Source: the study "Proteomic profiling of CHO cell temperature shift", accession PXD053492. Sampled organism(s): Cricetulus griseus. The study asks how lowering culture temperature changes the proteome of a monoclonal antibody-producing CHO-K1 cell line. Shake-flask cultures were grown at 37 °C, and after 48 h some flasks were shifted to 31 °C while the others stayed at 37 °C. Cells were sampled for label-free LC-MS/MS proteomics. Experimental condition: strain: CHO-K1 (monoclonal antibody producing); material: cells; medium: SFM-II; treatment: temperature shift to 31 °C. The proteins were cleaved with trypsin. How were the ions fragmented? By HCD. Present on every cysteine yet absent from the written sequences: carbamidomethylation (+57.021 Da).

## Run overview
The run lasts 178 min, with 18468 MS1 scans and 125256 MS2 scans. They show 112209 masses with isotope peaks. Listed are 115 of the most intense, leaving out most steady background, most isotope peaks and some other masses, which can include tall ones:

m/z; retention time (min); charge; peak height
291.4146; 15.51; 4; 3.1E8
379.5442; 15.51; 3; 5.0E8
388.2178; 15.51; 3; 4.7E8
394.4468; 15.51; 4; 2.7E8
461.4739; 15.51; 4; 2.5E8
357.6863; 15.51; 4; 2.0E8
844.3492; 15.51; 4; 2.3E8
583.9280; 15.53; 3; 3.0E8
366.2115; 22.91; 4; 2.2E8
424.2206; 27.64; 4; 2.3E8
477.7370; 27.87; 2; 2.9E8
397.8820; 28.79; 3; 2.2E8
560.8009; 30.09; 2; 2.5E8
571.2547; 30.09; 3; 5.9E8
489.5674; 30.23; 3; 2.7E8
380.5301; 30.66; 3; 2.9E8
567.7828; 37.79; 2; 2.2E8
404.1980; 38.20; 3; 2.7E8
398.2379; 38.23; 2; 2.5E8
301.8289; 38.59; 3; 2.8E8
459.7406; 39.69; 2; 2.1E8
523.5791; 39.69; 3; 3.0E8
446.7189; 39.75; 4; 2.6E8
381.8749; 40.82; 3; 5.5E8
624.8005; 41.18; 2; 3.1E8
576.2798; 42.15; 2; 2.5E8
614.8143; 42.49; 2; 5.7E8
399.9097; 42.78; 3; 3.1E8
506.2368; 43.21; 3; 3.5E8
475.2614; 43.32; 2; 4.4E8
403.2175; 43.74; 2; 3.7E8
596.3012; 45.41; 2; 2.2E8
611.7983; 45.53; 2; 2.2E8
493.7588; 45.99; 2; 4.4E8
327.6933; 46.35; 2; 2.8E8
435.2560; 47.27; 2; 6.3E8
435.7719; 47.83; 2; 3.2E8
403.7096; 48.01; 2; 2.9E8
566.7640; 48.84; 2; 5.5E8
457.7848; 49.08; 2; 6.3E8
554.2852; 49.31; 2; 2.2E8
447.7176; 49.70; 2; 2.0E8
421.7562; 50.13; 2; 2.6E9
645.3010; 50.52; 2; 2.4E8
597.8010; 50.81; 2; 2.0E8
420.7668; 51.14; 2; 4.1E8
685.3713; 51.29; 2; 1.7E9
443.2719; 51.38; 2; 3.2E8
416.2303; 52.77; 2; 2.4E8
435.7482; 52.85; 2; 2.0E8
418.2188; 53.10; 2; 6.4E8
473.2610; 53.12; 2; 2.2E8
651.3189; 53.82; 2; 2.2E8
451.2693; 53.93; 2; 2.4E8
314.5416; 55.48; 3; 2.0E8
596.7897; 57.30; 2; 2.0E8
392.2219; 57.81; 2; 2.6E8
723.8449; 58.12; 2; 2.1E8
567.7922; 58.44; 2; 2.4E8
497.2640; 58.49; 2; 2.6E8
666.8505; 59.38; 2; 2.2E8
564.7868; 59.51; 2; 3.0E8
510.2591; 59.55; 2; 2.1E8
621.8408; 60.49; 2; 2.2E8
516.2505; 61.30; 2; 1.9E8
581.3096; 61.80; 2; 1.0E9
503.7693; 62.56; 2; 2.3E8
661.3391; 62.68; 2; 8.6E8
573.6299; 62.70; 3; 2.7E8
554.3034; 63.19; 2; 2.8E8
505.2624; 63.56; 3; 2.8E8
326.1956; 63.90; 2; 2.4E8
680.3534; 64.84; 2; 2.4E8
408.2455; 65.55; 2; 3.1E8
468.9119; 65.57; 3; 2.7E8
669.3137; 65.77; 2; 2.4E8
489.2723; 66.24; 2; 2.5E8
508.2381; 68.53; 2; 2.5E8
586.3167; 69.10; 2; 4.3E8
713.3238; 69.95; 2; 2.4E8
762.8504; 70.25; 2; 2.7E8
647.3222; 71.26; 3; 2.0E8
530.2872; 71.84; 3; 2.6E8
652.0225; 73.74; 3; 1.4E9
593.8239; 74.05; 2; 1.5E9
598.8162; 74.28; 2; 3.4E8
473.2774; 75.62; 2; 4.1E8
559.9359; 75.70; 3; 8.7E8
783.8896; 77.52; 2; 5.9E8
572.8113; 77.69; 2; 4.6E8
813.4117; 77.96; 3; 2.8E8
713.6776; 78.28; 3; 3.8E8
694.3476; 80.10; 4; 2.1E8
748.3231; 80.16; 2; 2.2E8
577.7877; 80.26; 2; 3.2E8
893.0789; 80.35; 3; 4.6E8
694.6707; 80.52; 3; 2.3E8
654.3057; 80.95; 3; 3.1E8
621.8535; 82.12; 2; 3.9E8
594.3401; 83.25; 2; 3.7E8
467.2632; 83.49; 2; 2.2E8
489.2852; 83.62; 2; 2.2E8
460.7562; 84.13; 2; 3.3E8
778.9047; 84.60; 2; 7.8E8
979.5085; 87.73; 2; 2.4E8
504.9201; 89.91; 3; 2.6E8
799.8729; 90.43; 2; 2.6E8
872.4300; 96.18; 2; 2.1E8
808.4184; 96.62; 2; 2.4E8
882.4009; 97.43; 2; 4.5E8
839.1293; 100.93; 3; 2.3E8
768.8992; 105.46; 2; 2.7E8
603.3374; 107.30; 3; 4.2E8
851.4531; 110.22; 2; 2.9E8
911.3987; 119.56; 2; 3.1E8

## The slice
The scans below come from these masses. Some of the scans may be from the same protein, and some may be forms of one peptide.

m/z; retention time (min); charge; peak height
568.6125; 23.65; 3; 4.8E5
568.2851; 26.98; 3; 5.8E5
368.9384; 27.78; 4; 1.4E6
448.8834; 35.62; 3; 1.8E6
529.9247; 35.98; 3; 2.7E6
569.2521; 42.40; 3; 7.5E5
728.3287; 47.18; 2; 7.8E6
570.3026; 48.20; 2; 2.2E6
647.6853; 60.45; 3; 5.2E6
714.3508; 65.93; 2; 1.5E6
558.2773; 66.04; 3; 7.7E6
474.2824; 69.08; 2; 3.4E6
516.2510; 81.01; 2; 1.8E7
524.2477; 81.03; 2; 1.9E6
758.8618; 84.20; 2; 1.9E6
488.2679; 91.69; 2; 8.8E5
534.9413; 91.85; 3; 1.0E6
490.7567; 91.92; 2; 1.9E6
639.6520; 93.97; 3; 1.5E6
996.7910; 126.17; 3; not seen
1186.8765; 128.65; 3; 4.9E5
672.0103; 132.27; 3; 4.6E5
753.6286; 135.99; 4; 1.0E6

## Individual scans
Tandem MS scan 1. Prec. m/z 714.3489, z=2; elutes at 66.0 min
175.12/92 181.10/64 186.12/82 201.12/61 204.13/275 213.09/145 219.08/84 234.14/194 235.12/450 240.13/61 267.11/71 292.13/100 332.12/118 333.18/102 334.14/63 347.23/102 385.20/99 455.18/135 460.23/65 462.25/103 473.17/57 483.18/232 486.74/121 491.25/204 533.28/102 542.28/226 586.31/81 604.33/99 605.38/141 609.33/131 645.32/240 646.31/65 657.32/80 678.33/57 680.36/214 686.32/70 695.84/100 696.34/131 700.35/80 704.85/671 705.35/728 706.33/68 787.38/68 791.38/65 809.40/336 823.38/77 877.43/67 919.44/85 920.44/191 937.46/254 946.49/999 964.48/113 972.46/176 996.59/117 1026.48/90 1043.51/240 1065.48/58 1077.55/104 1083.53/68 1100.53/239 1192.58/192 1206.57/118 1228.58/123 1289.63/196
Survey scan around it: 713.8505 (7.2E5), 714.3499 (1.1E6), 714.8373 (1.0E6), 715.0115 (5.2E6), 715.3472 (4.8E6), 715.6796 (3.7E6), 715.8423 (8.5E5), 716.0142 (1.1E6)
Peptide matches:
  HPDISCILGTEGK as its M+1 isotope - 99%
Source protein: Nuclear pore complex protein (Nup107, G3GY25)
Fragment matches: p-NH3 2+ 705.35, p-H2O 2+ 704.85, b2 235.12, y2 204.13, y12 2+ 645.32, y5 491.25, y12 1289.63, y11 1192.58, y9 964.48, y10 1077.55, y3 333.18, y6 604.33, y2-H2O 186.12, b7 823.38, int PDISCI 686.32

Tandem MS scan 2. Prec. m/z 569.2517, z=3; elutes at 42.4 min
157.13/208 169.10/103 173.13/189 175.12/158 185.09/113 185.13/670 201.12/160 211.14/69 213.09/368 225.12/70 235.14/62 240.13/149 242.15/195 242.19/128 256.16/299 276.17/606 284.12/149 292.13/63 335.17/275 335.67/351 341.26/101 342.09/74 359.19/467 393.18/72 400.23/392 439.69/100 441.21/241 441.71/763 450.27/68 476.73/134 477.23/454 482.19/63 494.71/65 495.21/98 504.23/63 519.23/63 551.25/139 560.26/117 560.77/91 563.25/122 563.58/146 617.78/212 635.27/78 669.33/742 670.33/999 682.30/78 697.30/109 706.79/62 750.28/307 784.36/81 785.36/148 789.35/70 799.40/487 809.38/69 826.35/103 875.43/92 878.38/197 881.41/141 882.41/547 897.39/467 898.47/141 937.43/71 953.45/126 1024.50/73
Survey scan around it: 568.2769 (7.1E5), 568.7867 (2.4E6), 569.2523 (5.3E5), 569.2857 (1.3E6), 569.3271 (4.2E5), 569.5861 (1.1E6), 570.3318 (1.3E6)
Peptide matches:
  QDDLDLQKDDEDTR - 99%
Source protein: Telomeric repeat-binding factor 2-interacting protein 1 (Terf2ip, A0A8C2M2K2)
Fragment matches: y2 276.17, y6 750.28, y10 2+ 617.78, y7 878.38, y1 175.12, p-NH3 3+ 563.58, y9-H2O 2+ 551.25, p-H2O 3+ 563.25, y9 2+ 560.26, y7 2+ 439.69, y8-NH3 2+ 495.21, b6-H2O 682.30, y5 635.27, b3-NH3 342.09, y13 2+ 789.35, y8-H2O 2+ 494.71, b12-H2O 2+ 706.79
Further peaks fit a co-eluting peptide: LAAPDPGDPQR, 2+, precursor 568.79. Ions: b2 185.13, b3 256.16, y3 400.23, y6 669.33, y7 784.36, y8 881.41

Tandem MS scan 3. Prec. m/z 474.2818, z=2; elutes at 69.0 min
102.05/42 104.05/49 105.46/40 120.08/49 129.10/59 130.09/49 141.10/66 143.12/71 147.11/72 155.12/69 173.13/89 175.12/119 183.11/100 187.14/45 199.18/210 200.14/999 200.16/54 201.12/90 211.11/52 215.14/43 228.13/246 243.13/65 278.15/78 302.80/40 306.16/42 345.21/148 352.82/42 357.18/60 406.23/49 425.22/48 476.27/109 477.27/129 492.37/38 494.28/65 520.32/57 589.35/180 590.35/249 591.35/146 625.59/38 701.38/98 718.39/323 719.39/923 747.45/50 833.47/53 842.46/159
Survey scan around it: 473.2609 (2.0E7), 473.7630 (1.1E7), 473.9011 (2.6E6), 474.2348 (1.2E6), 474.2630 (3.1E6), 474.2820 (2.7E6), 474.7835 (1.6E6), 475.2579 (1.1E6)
Peptide matches:
  KASALSRSK - 55%
  another sequence or form - 45%
Source protein: HAUS augmin-like complex subunit 8 isoform 1 (H671_1g1655, A0A061IQ82), if the peptide is right
Fragment matches: b2 200.14, y5 590.35, y4 477.27, b2-NH3 183.11, y1 147.11, y1-H2O 129.10, y1-NH3 130.09
Further peaks fit a co-eluting peptide: NIELAVMR, 2+, precursor 473.26. Ions: y1 175.12, b2 228.13, y2 306.16, b3 357.18, y4 476.27, y5 589.35, y6 718.39

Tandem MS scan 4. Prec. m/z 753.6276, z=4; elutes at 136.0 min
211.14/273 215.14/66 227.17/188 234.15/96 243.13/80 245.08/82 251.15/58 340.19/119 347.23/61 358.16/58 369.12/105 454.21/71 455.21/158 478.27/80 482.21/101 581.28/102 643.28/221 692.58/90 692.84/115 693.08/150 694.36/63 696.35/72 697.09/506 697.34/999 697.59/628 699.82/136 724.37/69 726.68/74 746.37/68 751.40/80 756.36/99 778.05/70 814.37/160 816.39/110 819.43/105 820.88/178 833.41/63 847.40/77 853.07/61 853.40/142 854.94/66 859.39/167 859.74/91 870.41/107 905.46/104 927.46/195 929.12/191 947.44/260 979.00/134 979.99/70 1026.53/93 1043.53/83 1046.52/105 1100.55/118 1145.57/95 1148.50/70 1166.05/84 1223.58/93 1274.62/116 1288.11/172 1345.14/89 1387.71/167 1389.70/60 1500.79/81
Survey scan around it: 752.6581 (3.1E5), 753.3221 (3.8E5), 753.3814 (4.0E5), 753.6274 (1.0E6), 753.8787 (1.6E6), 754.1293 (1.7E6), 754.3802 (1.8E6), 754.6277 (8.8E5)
Peptide matches:
  IIPLEDMNEFTAHILEVVNSHMMLSK - 99%
Source protein: Replication protein A 32 kDa subunit (Rpa2, A0A8C2LPI9)
Fragment matches: y24 4+ 13C 697.34, y24 4+ 13C2 697.59, y24 4+ 697.09, y8 947.44, y24 3+ 929.12, b2 227.17, y22 2+ 1288.11, y12 1387.71, int PLED 455.21, y17 2+ 979.00, int PLE 340.19, y19 2+ 1100.55, y11 1274.62, y9 1046.52, y14 2+ 819.43, y16 2+ 905.46, b13 2+ 756.36, y2 234.15, y10 1145.57, y21 2+ 1223.58, y20 2+ 1166.05, y18 2+ 1043.53, y13 1500.79, y4 478.27, y6 746.37, y15 2+ 854.94, y12 2+ 694.36, y7 833.41, y3 347.23, b24 2+ 1389.70, int LED 358.16

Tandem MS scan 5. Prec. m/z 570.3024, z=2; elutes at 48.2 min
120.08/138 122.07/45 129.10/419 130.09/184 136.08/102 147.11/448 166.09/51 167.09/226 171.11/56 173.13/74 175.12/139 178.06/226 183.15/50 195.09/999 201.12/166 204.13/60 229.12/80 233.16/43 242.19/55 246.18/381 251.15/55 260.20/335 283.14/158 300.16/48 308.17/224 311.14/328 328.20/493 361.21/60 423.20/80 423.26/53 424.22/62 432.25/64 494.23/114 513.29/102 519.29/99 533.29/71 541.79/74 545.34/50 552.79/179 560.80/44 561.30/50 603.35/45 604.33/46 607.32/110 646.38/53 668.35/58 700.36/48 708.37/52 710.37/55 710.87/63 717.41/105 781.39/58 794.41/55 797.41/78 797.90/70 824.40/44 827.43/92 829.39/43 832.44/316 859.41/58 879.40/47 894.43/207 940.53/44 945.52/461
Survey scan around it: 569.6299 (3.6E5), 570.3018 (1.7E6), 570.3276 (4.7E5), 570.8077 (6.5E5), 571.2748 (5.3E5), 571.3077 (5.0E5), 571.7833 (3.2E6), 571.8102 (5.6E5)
Peptide matches:
  GHLDALTADVK - 99%
Source protein: Nuclear pore complex protein (Nup107, G3GY25)
Fragment matches: b2 195.09, y9 945.52, y1 147.11, y1-H2O 129.10, y2 246.18, y8 832.44, a2 167.09, b3 308.17, b9 894.43, y1-NH3 130.09, int LD-CO 201.12, b5 494.23, b6 607.32, y7 717.41, int LD 229.12, b4 423.20, y10 2+ 541.79, y5 533.29, y4 432.25, y3 361.21, int HL 251.15, y6 646.38, b7 708.37, p-H2O 2+ 561.30, int LDA 300.16

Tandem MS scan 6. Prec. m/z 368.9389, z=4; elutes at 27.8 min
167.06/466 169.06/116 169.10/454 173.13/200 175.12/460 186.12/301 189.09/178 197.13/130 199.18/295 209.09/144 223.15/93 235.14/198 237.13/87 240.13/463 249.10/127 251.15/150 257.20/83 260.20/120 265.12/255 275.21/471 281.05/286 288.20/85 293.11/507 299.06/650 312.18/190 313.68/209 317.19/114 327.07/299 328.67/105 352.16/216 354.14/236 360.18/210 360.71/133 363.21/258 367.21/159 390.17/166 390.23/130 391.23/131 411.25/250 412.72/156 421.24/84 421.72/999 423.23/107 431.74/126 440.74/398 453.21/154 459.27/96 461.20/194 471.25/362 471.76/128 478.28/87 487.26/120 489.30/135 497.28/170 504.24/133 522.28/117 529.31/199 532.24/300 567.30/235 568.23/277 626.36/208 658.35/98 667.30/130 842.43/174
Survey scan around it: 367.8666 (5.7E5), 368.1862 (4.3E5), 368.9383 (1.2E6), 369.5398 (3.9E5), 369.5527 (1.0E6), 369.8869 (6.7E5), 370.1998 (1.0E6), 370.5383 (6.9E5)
Peptide matches:
  YEPAAVSEHVDKK - 99%
Source protein: Sodium/potassium-transporting ATPase subunit alpha (H671_1g1941, A0A061IKK9)
Fragment matches: y7 2+ 421.72, b2 293.11, y2 275.21, int PAA 240.13, y8 2+ 471.25, b5 532.24, a2 265.12, int SEH 354.14, int HVD 352.16, y5 2+ 313.68, y5 626.36, b4 461.20, y7 842.43, b3 390.17, y7-H2O 2+ 412.72, int VSEH 453.21, y4 489.30, a5 504.24, y3 390.23, y2-H2O 257.20

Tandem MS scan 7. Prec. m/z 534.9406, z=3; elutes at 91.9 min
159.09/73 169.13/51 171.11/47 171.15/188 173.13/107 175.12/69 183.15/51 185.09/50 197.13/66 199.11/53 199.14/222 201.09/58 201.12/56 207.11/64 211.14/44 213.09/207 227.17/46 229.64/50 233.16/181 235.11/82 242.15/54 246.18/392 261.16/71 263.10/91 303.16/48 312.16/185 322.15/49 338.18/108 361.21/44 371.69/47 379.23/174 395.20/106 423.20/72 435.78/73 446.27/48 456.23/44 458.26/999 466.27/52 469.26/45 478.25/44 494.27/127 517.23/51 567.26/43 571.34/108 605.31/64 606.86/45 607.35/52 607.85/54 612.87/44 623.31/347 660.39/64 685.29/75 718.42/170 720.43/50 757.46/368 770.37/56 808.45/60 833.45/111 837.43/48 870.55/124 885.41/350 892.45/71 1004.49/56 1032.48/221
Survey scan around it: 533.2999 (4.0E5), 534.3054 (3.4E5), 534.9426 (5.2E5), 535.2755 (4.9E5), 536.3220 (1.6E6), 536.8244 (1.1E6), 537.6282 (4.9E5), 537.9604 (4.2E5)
Peptide matches:
  TVHGVEFDFIPDVK - 99%
Source protein: Phosphoserine aminotransferase (Psat1, A0A8C2QFJ2)
Fragment matches: y4 458.26, y2 246.18, b8 885.41, b6 623.31, b9 1032.48, int PD 213.09, b6 2+ 312.16, int FI-CO 233.16, y6 718.42, b5 494.27, y7 833.45, b3 338.18, y5 571.34, a2 173.13, b4 395.20, int FD 263.10, int FD-CO 235.11, int HGVE 423.20, int FI 261.16, b6-H2O 605.31, b2 201.12, b7 770.37, int IP-CO 183.15, int PD-CO 185.09, y4 2+ 229.64, b6-H2O 2+ 303.16, y3 361.21, int IP 211.14

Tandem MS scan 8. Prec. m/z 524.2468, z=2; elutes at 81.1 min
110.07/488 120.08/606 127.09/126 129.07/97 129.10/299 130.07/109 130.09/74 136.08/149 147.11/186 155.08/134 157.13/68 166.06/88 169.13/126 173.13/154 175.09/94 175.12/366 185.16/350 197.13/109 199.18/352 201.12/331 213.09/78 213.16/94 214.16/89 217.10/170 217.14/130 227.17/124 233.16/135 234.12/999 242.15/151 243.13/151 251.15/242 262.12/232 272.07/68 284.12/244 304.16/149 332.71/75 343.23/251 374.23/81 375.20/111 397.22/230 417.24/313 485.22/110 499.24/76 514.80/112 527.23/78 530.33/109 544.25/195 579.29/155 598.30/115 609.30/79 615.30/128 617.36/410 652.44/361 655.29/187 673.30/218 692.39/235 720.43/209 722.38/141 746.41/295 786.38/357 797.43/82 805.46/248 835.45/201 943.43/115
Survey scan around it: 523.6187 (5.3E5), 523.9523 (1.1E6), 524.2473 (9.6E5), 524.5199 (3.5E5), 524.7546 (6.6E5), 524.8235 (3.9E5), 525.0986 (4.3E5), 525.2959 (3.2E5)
Peptide matches:
  NFLEM[+15.9949]HQL - 99%
Source protein: Phosphoserine aminotransferase (Psat1, A0A8C2QFJ2)
Fragment matches: a2 234.12, immonium F 120.08, immonium H 110.07, y6 786.38, b2 262.12, y3 397.22, y5 673.30, y4 544.25, y5-H2O 655.29, y2-NH3 243.13, y2-H2O 242.15, y6-CH4SO 722.38, b3 375.20, y4-NH3 527.23

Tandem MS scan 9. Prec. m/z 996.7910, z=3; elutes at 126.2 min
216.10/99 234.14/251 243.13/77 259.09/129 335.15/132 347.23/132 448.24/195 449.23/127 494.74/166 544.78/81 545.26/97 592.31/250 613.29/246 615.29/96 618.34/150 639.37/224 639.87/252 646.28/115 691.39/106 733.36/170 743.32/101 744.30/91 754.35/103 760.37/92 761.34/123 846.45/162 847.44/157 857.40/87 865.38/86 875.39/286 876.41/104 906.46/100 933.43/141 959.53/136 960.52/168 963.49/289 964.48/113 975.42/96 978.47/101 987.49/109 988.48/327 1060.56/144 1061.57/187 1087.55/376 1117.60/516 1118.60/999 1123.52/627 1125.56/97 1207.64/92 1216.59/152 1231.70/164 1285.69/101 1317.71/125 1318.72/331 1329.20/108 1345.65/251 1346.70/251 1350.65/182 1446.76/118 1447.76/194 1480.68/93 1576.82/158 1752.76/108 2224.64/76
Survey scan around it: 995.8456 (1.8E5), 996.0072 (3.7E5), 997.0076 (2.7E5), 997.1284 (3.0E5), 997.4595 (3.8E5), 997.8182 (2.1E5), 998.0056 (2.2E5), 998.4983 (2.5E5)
Peptide matches:
  HSSTTVFDLVEEYEN[+0.9840]ICGSQVNMLSK - 55%
  another sequence or form - 45%
Source protein: Nuclear pore complex protein (Nup107, G3GY25), if the peptide is right
Fragment matches: y10 1123.52, b10 1087.55, b9 988.48, y9 963.49, b8 875.39, b12 1345.65, y2 234.14, y5 592.31, b6 613.29, b9 2+ 494.74, b11 1216.59, b16 2+ 933.43, y3 347.23, b15 1752.76, y6 691.39, y8 906.46, y13 1480.68, b7 760.37

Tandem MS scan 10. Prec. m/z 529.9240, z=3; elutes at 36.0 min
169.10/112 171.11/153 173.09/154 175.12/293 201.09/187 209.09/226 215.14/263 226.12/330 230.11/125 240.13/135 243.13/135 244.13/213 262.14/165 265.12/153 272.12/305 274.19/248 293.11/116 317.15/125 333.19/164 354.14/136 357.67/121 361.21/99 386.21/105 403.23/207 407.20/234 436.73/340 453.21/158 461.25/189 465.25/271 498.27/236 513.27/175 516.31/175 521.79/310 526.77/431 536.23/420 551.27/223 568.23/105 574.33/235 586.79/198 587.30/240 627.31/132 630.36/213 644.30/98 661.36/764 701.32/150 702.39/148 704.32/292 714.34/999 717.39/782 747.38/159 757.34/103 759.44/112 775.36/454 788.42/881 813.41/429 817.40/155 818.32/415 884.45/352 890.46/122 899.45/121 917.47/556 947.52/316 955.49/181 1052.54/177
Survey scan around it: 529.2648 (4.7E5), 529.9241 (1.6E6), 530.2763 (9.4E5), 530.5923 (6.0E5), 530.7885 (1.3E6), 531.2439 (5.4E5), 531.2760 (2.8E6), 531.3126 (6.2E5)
Peptide matches:
  DKYEPAAVSEHVDK - 99%
Source protein: Sodium/potassium-transporting ATPase subunit alpha (H671_1g1941, A0A061IKK9)
Fragment matches: y6 714.34, b7 775.36, y10 2+ 526.77, y7 813.41, b4 536.23, y8 884.45, b2-H2O 226.12, b6 704.32, y4 498.27, y7 2+ 407.20, b2 244.13, y9 955.49, y10 1052.54, y2 262.14, int VSEH 453.21, int SEH 354.14, int PAA 240.13, y5 627.31, b5 2+ 317.15, y6 2+ 357.67, b7-H2O 757.34, y3 361.21
Further peaks fit a co-eluting peptide: AAEASNLEVR, 2+, precursor 530.28. Ions: y1 175.12, b3 272.12, y2 274.19, y3 403.23, y4 516.31, y5 630.36, y6 717.39, y7 788.42, y8 917.47

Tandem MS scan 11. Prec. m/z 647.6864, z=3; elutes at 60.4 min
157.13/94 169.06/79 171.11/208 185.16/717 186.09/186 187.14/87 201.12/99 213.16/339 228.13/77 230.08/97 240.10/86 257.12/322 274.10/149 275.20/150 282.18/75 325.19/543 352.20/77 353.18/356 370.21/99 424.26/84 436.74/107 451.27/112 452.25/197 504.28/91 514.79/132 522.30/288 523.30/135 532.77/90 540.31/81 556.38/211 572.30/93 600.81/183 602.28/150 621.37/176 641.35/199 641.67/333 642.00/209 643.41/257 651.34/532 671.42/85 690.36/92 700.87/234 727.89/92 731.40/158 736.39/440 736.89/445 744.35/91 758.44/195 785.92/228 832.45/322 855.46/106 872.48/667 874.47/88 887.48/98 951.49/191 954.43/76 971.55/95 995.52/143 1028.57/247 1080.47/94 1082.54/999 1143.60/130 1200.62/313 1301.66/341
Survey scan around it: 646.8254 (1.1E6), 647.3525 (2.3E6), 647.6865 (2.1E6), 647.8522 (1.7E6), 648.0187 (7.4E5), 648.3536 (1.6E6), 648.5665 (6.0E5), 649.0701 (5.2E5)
Peptide matches: no peptide assigned

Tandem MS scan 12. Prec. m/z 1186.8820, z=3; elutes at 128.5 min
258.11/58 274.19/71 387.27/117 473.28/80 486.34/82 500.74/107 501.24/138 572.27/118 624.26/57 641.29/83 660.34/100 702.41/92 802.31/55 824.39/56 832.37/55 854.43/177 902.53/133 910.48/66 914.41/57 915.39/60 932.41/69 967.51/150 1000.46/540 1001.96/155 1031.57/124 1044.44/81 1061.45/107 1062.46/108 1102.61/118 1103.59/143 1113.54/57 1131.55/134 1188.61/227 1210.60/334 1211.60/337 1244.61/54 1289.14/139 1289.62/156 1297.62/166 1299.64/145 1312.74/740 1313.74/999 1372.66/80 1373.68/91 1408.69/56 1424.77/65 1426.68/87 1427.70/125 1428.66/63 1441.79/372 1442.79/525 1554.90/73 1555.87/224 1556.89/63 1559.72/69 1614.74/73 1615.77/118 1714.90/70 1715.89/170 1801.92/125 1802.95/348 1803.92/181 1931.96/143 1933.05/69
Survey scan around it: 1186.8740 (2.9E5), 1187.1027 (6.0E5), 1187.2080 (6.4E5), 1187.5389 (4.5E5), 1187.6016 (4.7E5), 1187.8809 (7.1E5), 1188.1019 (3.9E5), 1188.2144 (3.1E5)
Peptide matches:
  IPQDSIAEIYNQWEEQGMESPLPAEDDNAIR - 90%
Source protein: Nuclear pore complex protein (Nup107, G3GY25)
Fragment matches: y9 1000.46, y11 13C 1211.60, y11 1210.60, b8 854.43, y12 1297.62, b9 967.51, y9 2+ 500.74, y13 1426.68, b12 1372.66, y4 473.28, y15 1614.74, y10 1113.54, y13-H2O 1408.69, y7 832.37, b11 1244.61
Further peaks fit a co-eluting peptide: SINQESCIEPLAESITDVLVR, 2+, precursor 1187.10. Ions: y2 274.19, y3 387.27, y4 486.34, b5 572.27, y6 702.41, y8 902.53, b8 932.41, y9 1031.57, b9 1061.45, y10 1102.61, y12 1312.74, y13 1441.79, y15 1714.90, y16 1801.92

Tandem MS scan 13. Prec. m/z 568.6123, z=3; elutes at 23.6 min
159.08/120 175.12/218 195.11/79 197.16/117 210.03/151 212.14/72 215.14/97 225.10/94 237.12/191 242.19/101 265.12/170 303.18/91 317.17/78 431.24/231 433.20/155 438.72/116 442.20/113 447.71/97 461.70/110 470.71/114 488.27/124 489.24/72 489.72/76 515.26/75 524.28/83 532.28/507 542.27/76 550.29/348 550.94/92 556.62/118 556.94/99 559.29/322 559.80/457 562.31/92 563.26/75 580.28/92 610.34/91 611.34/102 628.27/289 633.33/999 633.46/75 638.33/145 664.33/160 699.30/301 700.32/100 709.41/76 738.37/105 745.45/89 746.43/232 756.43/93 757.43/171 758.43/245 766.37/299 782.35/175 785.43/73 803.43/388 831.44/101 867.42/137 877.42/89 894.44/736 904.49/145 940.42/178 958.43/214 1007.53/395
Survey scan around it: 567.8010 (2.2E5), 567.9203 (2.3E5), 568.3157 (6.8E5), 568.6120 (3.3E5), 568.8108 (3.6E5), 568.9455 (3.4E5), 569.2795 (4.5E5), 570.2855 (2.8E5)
Peptide matches:
  SASHSSAATTGLTTQQR - 99%
Source protein: Dual E2 ubiquitin-conjugating enzyme/E3 ubiquitin-protein ligase BIRC6 (Birc6, A0A8C2MXD3)
Fragment matches: y5 633.33, y4 532.28, y7 803.43, b8 699.30, b7 628.27, y6 746.43, y3 431.24, y1 175.12, b11 958.43, b11-H2O 940.42, b9-H2O 782.35, y8 904.49, b2 159.08, b11-H2O 2+ 470.71, b10-H2O 2+ 442.20, y2 303.18, y5 2+ 317.17, y4-NH3 515.26, y7-H2O 785.43
Further peaks fit a co-eluting peptide: KIQQNTFTR, 2+, precursor 568.31. Ions: b2 242.19, y4 524.28, y5 638.33, y7 894.44, y8 1007.53

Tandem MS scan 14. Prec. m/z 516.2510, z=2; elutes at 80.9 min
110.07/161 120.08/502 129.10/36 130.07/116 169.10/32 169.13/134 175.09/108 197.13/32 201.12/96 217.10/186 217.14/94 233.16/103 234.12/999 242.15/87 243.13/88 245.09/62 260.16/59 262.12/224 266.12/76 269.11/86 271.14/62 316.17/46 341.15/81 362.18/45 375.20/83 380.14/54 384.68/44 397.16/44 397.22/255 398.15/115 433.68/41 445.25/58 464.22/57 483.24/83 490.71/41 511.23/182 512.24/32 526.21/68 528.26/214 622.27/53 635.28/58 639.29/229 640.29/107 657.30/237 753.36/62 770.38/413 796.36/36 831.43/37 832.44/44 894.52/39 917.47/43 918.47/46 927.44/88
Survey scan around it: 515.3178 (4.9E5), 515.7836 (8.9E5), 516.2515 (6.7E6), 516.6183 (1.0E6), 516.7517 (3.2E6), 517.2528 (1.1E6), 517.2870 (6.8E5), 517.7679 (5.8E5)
Relative to scan 8, this peptide measures about 15.99 Da lighter. Recurring here: scan 8's b2, b3 and y3. Moved by the same mass: that scan's y4 to 528.26, y5 to 657.30, y6 to 770.38.
Peptide matches:
  NFLEMHQL - 99%
Source protein: Phosphoserine aminotransferase (Psat1, A0A8C2QFJ2)
Fragment matches: a2 234.12, immonium F 120.08, y6 770.38, y3 397.22, y5 657.30, y5-H2O 639.29, b2 262.12, y4 528.26, y4-NH3 511.23, immonium H 110.07, int EMH 398.15, y5-NH3 640.29, y2-NH3 243.13, y2-H2O 242.15, int MH 269.11, b3 375.20, int HQ 266.12, int EMHQ 526.21, b2-NH3 245.09, y6-NH3 753.36, y2 260.16, b5 635.28, int EMH-H2O 380.14, y7 13C 918.47, int MHQ 397.16, y7 917.47

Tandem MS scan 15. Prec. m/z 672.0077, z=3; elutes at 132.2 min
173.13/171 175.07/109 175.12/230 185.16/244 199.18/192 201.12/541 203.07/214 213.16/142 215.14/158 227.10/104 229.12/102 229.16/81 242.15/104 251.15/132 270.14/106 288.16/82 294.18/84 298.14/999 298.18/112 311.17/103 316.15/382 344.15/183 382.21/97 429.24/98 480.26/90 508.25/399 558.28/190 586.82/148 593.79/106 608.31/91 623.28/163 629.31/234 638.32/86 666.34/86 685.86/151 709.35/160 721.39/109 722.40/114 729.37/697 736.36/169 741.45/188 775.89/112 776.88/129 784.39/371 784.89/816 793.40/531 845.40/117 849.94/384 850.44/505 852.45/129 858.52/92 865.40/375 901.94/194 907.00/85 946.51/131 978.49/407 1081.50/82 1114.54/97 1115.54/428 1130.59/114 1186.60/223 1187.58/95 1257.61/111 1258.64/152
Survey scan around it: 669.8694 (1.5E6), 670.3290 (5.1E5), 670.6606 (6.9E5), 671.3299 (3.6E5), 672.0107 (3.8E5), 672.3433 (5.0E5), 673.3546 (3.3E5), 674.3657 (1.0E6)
Peptide matches:
  DSLIQSLAAHLELDGFER - 99%
Source protein: DNA repair protein RAD50 (Rad50, A0A9J7GEE0)
Fragment matches: b3-H2O 298.14, y14-NH3 2+ 784.89, y13 2+ 729.37, int SL 201.12, y14 2+ 793.40, y15 2+ 13C 850.44, y9 1115.54, y8 978.49, y4 508.25, y15 2+ 849.94, b3 316.15, y7 865.40, y14-H2O 2+ 784.39, y11 2+ 629.31, y1 175.12, y10 1186.60, b2 203.07, y9 2+ 558.28, int SL-CO 173.13, y6 736.36, y5 623.28, y12 2+ 685.86, int HL 251.15, y11 1257.61, a2 175.07, y10 2+ 593.79, int IQ 242.15, int LD 229.12, b4 429.24, p-NH3 3+ 666.34, a3 288.16

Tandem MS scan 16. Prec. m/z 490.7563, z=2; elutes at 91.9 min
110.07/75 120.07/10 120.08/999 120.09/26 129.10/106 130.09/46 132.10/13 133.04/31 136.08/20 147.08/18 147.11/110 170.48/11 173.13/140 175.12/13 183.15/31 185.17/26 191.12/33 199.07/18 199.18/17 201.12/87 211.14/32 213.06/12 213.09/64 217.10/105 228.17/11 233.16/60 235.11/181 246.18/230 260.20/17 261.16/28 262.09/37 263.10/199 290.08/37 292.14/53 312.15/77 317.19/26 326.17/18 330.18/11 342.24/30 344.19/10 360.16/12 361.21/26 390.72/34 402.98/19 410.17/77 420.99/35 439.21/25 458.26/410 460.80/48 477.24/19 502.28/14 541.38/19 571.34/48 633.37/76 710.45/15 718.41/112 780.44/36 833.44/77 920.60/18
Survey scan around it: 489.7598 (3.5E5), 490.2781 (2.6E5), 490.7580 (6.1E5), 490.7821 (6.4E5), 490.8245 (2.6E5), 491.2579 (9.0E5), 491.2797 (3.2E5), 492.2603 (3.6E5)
Relative to scan 7, this peptide measures about 622.30 Da lighter. Recurring here: that scan's y2, y3, y4, y5, y6 and y7. Shifted by that mass: that scan's b8 to 263.10 (b2 here), b9 to 410.17 (b3 here).
Peptide matches:
  FDFIPDVK - 99%
Source protein: Phosphoserine aminotransferase (Psat1, A0A8C2QFJ2)
Fragment matches: immonium F 120.08, y4 458.26, y2 246.18, b2 263.10, a2 235.11, y6 718.41, y1 147.11, y1-H2O 129.10, b3 410.17, y7 833.44, int PDV 312.15, int PD 213.09, int FI-CO 233.16, y5 571.34, y1-NH3 130.09, int IP 211.14, int IP-CO 183.15, int FI 261.16, y3 361.21, int IPD 326.17, y2-H2O 228.17

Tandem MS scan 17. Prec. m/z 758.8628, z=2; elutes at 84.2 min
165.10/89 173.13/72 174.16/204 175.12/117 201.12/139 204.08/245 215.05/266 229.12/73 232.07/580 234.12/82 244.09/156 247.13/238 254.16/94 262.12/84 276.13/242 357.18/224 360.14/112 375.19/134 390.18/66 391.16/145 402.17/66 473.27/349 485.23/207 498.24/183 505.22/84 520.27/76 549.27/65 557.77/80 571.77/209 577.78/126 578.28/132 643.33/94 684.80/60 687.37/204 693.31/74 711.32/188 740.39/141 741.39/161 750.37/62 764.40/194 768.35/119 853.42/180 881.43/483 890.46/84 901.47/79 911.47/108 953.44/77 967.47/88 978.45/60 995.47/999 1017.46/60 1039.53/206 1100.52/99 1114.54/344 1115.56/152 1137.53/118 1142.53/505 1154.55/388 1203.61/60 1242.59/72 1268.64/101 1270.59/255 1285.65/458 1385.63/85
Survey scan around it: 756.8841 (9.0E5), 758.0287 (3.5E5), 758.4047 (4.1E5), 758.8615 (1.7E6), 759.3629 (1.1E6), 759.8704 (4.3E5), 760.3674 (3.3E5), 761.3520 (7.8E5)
Peptide matches:
  ACPRPEGLNFQDL - 99%
Source protein: Replication protein A 32 kDa subunit (Rpa2, A0A8C2LPI9)
Fragment matches: b9 995.47, b2 232.07, b10 1142.53, b8 881.43, y11 1285.65, a10 1114.54, b11 1270.59, a2 204.08, int FQ 276.13, y2 247.13, y3-H2O 357.18, b10 2+ 571.77, b4 485.23, b6 711.32, b9 2+ 498.24, int QD 244.09, int FQD 391.16, y3 375.19, b7 768.35, y11 2+ 643.33, int PR 254.16, a9 967.47, b12 1385.63, y4-NH3 505.22, int NF 262.12, int NF-CO 234.12, b12 2+ 693.31, y2-H2O 229.12, a11 1242.59, int NFQ 390.18, b12-NH3 2+ 684.80

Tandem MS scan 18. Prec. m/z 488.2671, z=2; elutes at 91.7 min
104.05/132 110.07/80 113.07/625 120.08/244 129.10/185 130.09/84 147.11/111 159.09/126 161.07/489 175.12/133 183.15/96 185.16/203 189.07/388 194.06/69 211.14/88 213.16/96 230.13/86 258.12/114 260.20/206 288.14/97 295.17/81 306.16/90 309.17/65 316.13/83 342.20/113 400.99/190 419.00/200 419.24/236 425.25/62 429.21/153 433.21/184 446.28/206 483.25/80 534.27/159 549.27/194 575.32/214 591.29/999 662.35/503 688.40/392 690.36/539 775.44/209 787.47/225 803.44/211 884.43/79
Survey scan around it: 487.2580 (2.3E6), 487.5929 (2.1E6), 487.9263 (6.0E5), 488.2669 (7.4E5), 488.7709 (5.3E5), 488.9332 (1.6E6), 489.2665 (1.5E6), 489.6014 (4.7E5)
Peptide matches:
  GMVLEWIK - 99%
Source protein: Phosphoserine aminotransferase (Psat1, A0A8C2QFJ2)
Fragment matches: a2 161.07, y5 688.40, b2 189.07, y6 787.47, y4 575.32, y2 260.20, y3 446.28, y1-H2O 129.10, int LEW 429.21, immonium M 104.05, immonium W 159.09, int VLE 342.20, y1 147.11, b3 288.14, y1-NH3 130.09

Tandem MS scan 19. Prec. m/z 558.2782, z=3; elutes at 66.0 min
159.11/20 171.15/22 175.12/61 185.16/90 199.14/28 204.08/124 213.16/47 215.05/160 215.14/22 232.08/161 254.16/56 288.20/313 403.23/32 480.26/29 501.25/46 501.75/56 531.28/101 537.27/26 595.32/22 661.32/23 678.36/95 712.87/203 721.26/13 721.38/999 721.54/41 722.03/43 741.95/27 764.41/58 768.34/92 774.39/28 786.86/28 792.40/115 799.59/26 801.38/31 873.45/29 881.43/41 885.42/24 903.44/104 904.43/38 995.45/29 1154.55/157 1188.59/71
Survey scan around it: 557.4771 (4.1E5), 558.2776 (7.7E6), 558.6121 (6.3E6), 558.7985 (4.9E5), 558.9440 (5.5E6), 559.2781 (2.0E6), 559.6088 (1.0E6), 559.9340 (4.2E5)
Compared with scan 17, the neutral mass is about 156.10 Da heavier. Recurring here: that scan's b2, b7, b8 and b9. Moved by the same mass, divided by the ion's charge: scan 17's y2 to 403.23 (y3 here), y3 to 531.28 (y4 here), y11 2+ to 721.38 (y12 2+ here).
Peptide matches:
  ACPRPEGLNFQDLR - 99%
Source protein: Replication protein A 32 kDa subunit (Rpa2, A0A8C2LPI9)
Fragment matches: y12 2+ 721.38, y2 288.20, y12-NH3 2+ 712.87, b2 232.08, a2 204.08, y6 792.40, y4 531.28, y5 678.36, b7 768.34, y10 1188.59, y1 175.12, int PR 254.16, b8 881.43, y3 403.23, y13 2+ 801.38, b9 995.45, int PRPE 480.26, y6-H2O 774.39, y9-H2O 2+ 537.27, y5-NH3 661.32

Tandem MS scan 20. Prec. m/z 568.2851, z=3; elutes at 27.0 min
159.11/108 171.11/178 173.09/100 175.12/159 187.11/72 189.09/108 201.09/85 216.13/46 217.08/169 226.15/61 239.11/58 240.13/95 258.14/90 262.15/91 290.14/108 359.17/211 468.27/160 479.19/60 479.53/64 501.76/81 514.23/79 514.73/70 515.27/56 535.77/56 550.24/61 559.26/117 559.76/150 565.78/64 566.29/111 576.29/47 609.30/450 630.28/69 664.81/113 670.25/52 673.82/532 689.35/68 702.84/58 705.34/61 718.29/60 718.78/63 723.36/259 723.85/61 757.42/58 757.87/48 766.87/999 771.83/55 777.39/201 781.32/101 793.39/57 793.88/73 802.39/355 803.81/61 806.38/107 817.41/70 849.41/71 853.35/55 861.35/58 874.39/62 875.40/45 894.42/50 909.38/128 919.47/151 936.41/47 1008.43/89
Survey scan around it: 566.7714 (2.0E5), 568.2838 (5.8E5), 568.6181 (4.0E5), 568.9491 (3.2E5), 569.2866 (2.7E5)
Peptide matches:
  VASVESQGQEVSGNRR - 99%
Source protein: Myomegalin (I79_012588, G3HP82)
Fragment matches: y14 2+ 766.87, y12 2+ 673.82, y11 2+ 609.30, y15 2+ 802.39, y13 2+ 723.36, b2 171.11, int ES 217.08, y1 175.12, y12-H2O 2+ 664.81, int SV-CO 159.11, int ES-CO 189.09, b3-H2O 240.13, b3 258.14, y9 2+ 501.76, y15-NH3 2+ 793.88, int SV 187.11, y10 2+ 565.78, y15-H2O 2+ 793.39, y14-H2O 2+ 757.87

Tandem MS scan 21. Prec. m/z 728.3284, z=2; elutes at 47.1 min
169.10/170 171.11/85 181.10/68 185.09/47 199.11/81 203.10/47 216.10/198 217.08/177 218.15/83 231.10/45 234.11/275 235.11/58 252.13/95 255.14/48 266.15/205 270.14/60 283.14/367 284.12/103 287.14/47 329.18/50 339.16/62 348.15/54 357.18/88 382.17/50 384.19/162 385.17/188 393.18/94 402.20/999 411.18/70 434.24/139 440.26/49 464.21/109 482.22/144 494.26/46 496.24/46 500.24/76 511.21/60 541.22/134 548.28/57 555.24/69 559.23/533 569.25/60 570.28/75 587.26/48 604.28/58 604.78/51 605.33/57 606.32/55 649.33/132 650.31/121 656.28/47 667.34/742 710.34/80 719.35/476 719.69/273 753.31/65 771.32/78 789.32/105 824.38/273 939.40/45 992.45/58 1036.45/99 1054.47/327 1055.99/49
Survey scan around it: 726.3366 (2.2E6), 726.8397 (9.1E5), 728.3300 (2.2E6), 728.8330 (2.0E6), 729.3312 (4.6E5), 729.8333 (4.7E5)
Peptide matches:
  ETPTASSDPPAPANT - 99%
Source protein: ATP-dependent Clp protease proteolytic subunit (Clpp, G3HCK3)
Fragment matches: y4 402.20, y7 667.34, int PTASSD 559.23, int PAN 283.14, b11 1054.47, y2 234.11, int PPA 266.15, y2-H2O 216.10, y4-NH3 385.17, y2-NH3 217.08, int PA 169.10, y4-H2O 384.19, b5-H2O 482.22, int PPAPA 434.24, y7-H2O 649.33, y7-NH3 650.31, b8 789.32, b11-H2O 1036.45, int PTA-H2O 252.13, int PTAS 357.18, int TP-CO 171.11, int TP 199.11, b8-H2O 771.32, b5 500.24, y6 570.28, b4-H2O 411.18, int TP-H2O 181.10, int PTA 270.14, b6-H2O 569.25, int PPAPAN 548.28, b6 587.26, y3-H2O 287.14, a2 203.10, b7-H2O 656.28, b2 231.10, y10-NH3 939.40

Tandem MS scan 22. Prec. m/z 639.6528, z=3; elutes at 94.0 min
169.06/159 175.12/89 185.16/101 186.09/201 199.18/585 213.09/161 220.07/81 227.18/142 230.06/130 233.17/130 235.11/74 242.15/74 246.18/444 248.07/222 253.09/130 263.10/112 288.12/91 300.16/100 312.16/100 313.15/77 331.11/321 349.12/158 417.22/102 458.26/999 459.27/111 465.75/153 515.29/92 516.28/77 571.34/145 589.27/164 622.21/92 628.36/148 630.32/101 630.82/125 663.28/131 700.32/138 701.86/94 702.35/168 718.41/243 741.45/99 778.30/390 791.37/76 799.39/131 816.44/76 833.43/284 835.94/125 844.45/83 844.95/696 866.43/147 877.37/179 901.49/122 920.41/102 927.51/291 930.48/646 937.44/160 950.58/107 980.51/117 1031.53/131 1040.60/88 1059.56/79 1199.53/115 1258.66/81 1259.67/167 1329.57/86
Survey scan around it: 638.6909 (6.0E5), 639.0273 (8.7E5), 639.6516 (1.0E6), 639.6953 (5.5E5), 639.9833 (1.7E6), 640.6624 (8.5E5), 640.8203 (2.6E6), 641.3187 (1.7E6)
Compared with scan 7, the neutral mass is about 314.14 Da heavier. Recurring here: scan 7's y2, y4, y5 and y6. Moved by the same mass: that scan's b6 to 937.44 (b9 here), b8 to 1199.53 (b11 here).
Peptide matches:
  ANETVHGVEFDFIPDVK - 99%
Source protein: Phosphoserine aminotransferase (Psat1, A0A8C2QFJ2)
Fragment matches: y4 458.26, y2 246.18, y6 718.41, b2 186.09, b9 937.44, b2-NH3 169.06, y15 2+ 866.43, y5 571.34, y8 980.51, b11 1199.53, b9-NH3 920.41, y7 2+ 417.22, int PDV 312.16, y12 2+ 701.86, b12-NH3 1329.57, b8-NH3 791.37

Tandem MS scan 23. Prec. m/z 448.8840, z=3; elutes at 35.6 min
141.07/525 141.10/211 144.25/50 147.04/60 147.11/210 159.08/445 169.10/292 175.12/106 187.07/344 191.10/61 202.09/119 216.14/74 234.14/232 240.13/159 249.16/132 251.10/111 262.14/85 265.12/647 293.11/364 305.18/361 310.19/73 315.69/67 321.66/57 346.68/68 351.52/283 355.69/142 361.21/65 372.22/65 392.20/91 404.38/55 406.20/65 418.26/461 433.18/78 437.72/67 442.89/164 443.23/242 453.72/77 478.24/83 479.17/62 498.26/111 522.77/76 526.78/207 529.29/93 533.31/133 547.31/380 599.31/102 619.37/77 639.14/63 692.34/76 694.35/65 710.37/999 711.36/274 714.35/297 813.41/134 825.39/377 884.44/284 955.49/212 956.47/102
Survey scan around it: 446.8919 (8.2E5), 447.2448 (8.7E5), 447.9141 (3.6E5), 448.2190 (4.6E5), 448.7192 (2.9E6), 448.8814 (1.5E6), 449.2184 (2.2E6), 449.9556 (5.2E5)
Relative to scan 6, the neutral mass is about 128.10 Da lighter. Shared peaks include scan 6's b2. Moved by the same mass: that scan's y2 to 147.11 (y1 here), y3 to 262.14 (y2 here), y4 to 361.21 (y3 here), y5 to 498.26 (y4 here), y7 to 714.35 (y6 here).
Peptide matches:
  YEPAAVSEHVDK - 99%
Source protein: Sodium/potassium-transporting ATPase subunit alpha (H671_1g1941, A0A061IKK9)
Fragment matches: a2 265.12, b2 293.11, y6 714.35, y8 884.44, y10 3+ 351.52, y9 955.49, y1 147.11, y10 2+ 526.78, int PAA 240.13, y7 813.41, y4 498.26, y2 262.14, y9 2+ 478.24, y3 361.21
Further peaks fit a co-eluting peptide: ADYEIASK, 2+, precursor 448.72. Ions: b2 187.07, y2 234.14, y3 305.18, y4 418.26, y5 547.31, y6 710.37, y7 825.39

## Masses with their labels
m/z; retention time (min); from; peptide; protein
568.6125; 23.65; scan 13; SASHSSAATTGLTTQQR; Birc6
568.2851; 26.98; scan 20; VASVESQGQEVSGNRR; Myomegalin (G3HP82)
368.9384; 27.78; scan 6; YEPAAVSEHVDKK; Sodium/potassium-transporting ATPase subunit alpha (A0A061IKK9)
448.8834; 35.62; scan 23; YEPAAVSEHVDK; Sodium/potassium-transporting ATPase subunit alpha (A0A061IKK9)
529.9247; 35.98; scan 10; DKYEPAAVSEHVDK; Sodium/potassium-transporting ATPase subunit alpha (A0A061IKK9)
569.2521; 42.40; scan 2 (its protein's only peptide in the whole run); QDDLDLQKDDEDTR; Terf2ip (rests on one peptide)
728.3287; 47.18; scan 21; ETPTASSDPPAPANT; Clpp
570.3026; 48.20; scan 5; GHLDALTADVK; Nup107
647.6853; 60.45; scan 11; not assigned; -
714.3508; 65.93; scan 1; HPDISCILGTEGK as its M+1 isotope; Nup107
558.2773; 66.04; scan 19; ACPRPEGLNFQDLR; Rpa2
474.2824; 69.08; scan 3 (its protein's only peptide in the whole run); KASALSRSK (uncertain); HAUS augmin-like complex subunit 8 isoform 1 (A0A061IQ82), if the peptide is right (rests on one peptide)
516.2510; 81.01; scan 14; NFLEMHQL; Psat1
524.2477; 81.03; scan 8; NFLEM[+15.9949]HQL; Psat1
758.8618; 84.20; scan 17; ACPRPEGLNFQDL; Rpa2
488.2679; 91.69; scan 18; GMVLEWIK; Psat1
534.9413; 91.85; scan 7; TVHGVEFDFIPDVK; Psat1
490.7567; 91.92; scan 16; FDFIPDVK; Psat1
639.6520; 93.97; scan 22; ANETVHGVEFDFIPDVK; Psat1
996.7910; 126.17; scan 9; HSSTTVFDLVEEYEN[+0.9840]ICGSQVNMLSK (uncertain); Nup107, if the peptide is right
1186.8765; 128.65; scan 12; IPQDSIAEIYNQWEEQGMESPLPAEDDNAIR; Nup107
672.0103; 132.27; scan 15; DSLIQSLAAHLELDGFER; Rad50
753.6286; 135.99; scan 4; IIPLEDMNEFTAHILEVVNSHMMLSK; Rpa2

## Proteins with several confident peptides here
- Scans 1, 5 and 12: 3 peptides of Nuclear pore complex protein (Nup107, G3GY25). These scans cover residues 79-91, 721-751 and 810-820 of its 931 residues. Scan 9 may belong here too.
- Scans 4, 17 and 19: 3 peptides of Replication protein A 32 kDa subunit (Rpa2, A0A8C2LPI9). These scans cover residues 147-172 and 219-232 of its 271 residues.
- Scans 6, 10 and 23: 3 peptides of Sodium/potassium-transporting ATPase subunit alpha (H671_1g1941, A0A061IKK9). These scans cover residues 28-42 of its 1059 residues.
- Scans 7, 8, 14, 16, 18 and 22: 5 peptides of Phosphoserine aminotransferase (Psat1, A0A8C2QFJ2). These scans cover residues 153-169, 252-259 and 363-370 of its 370 residues.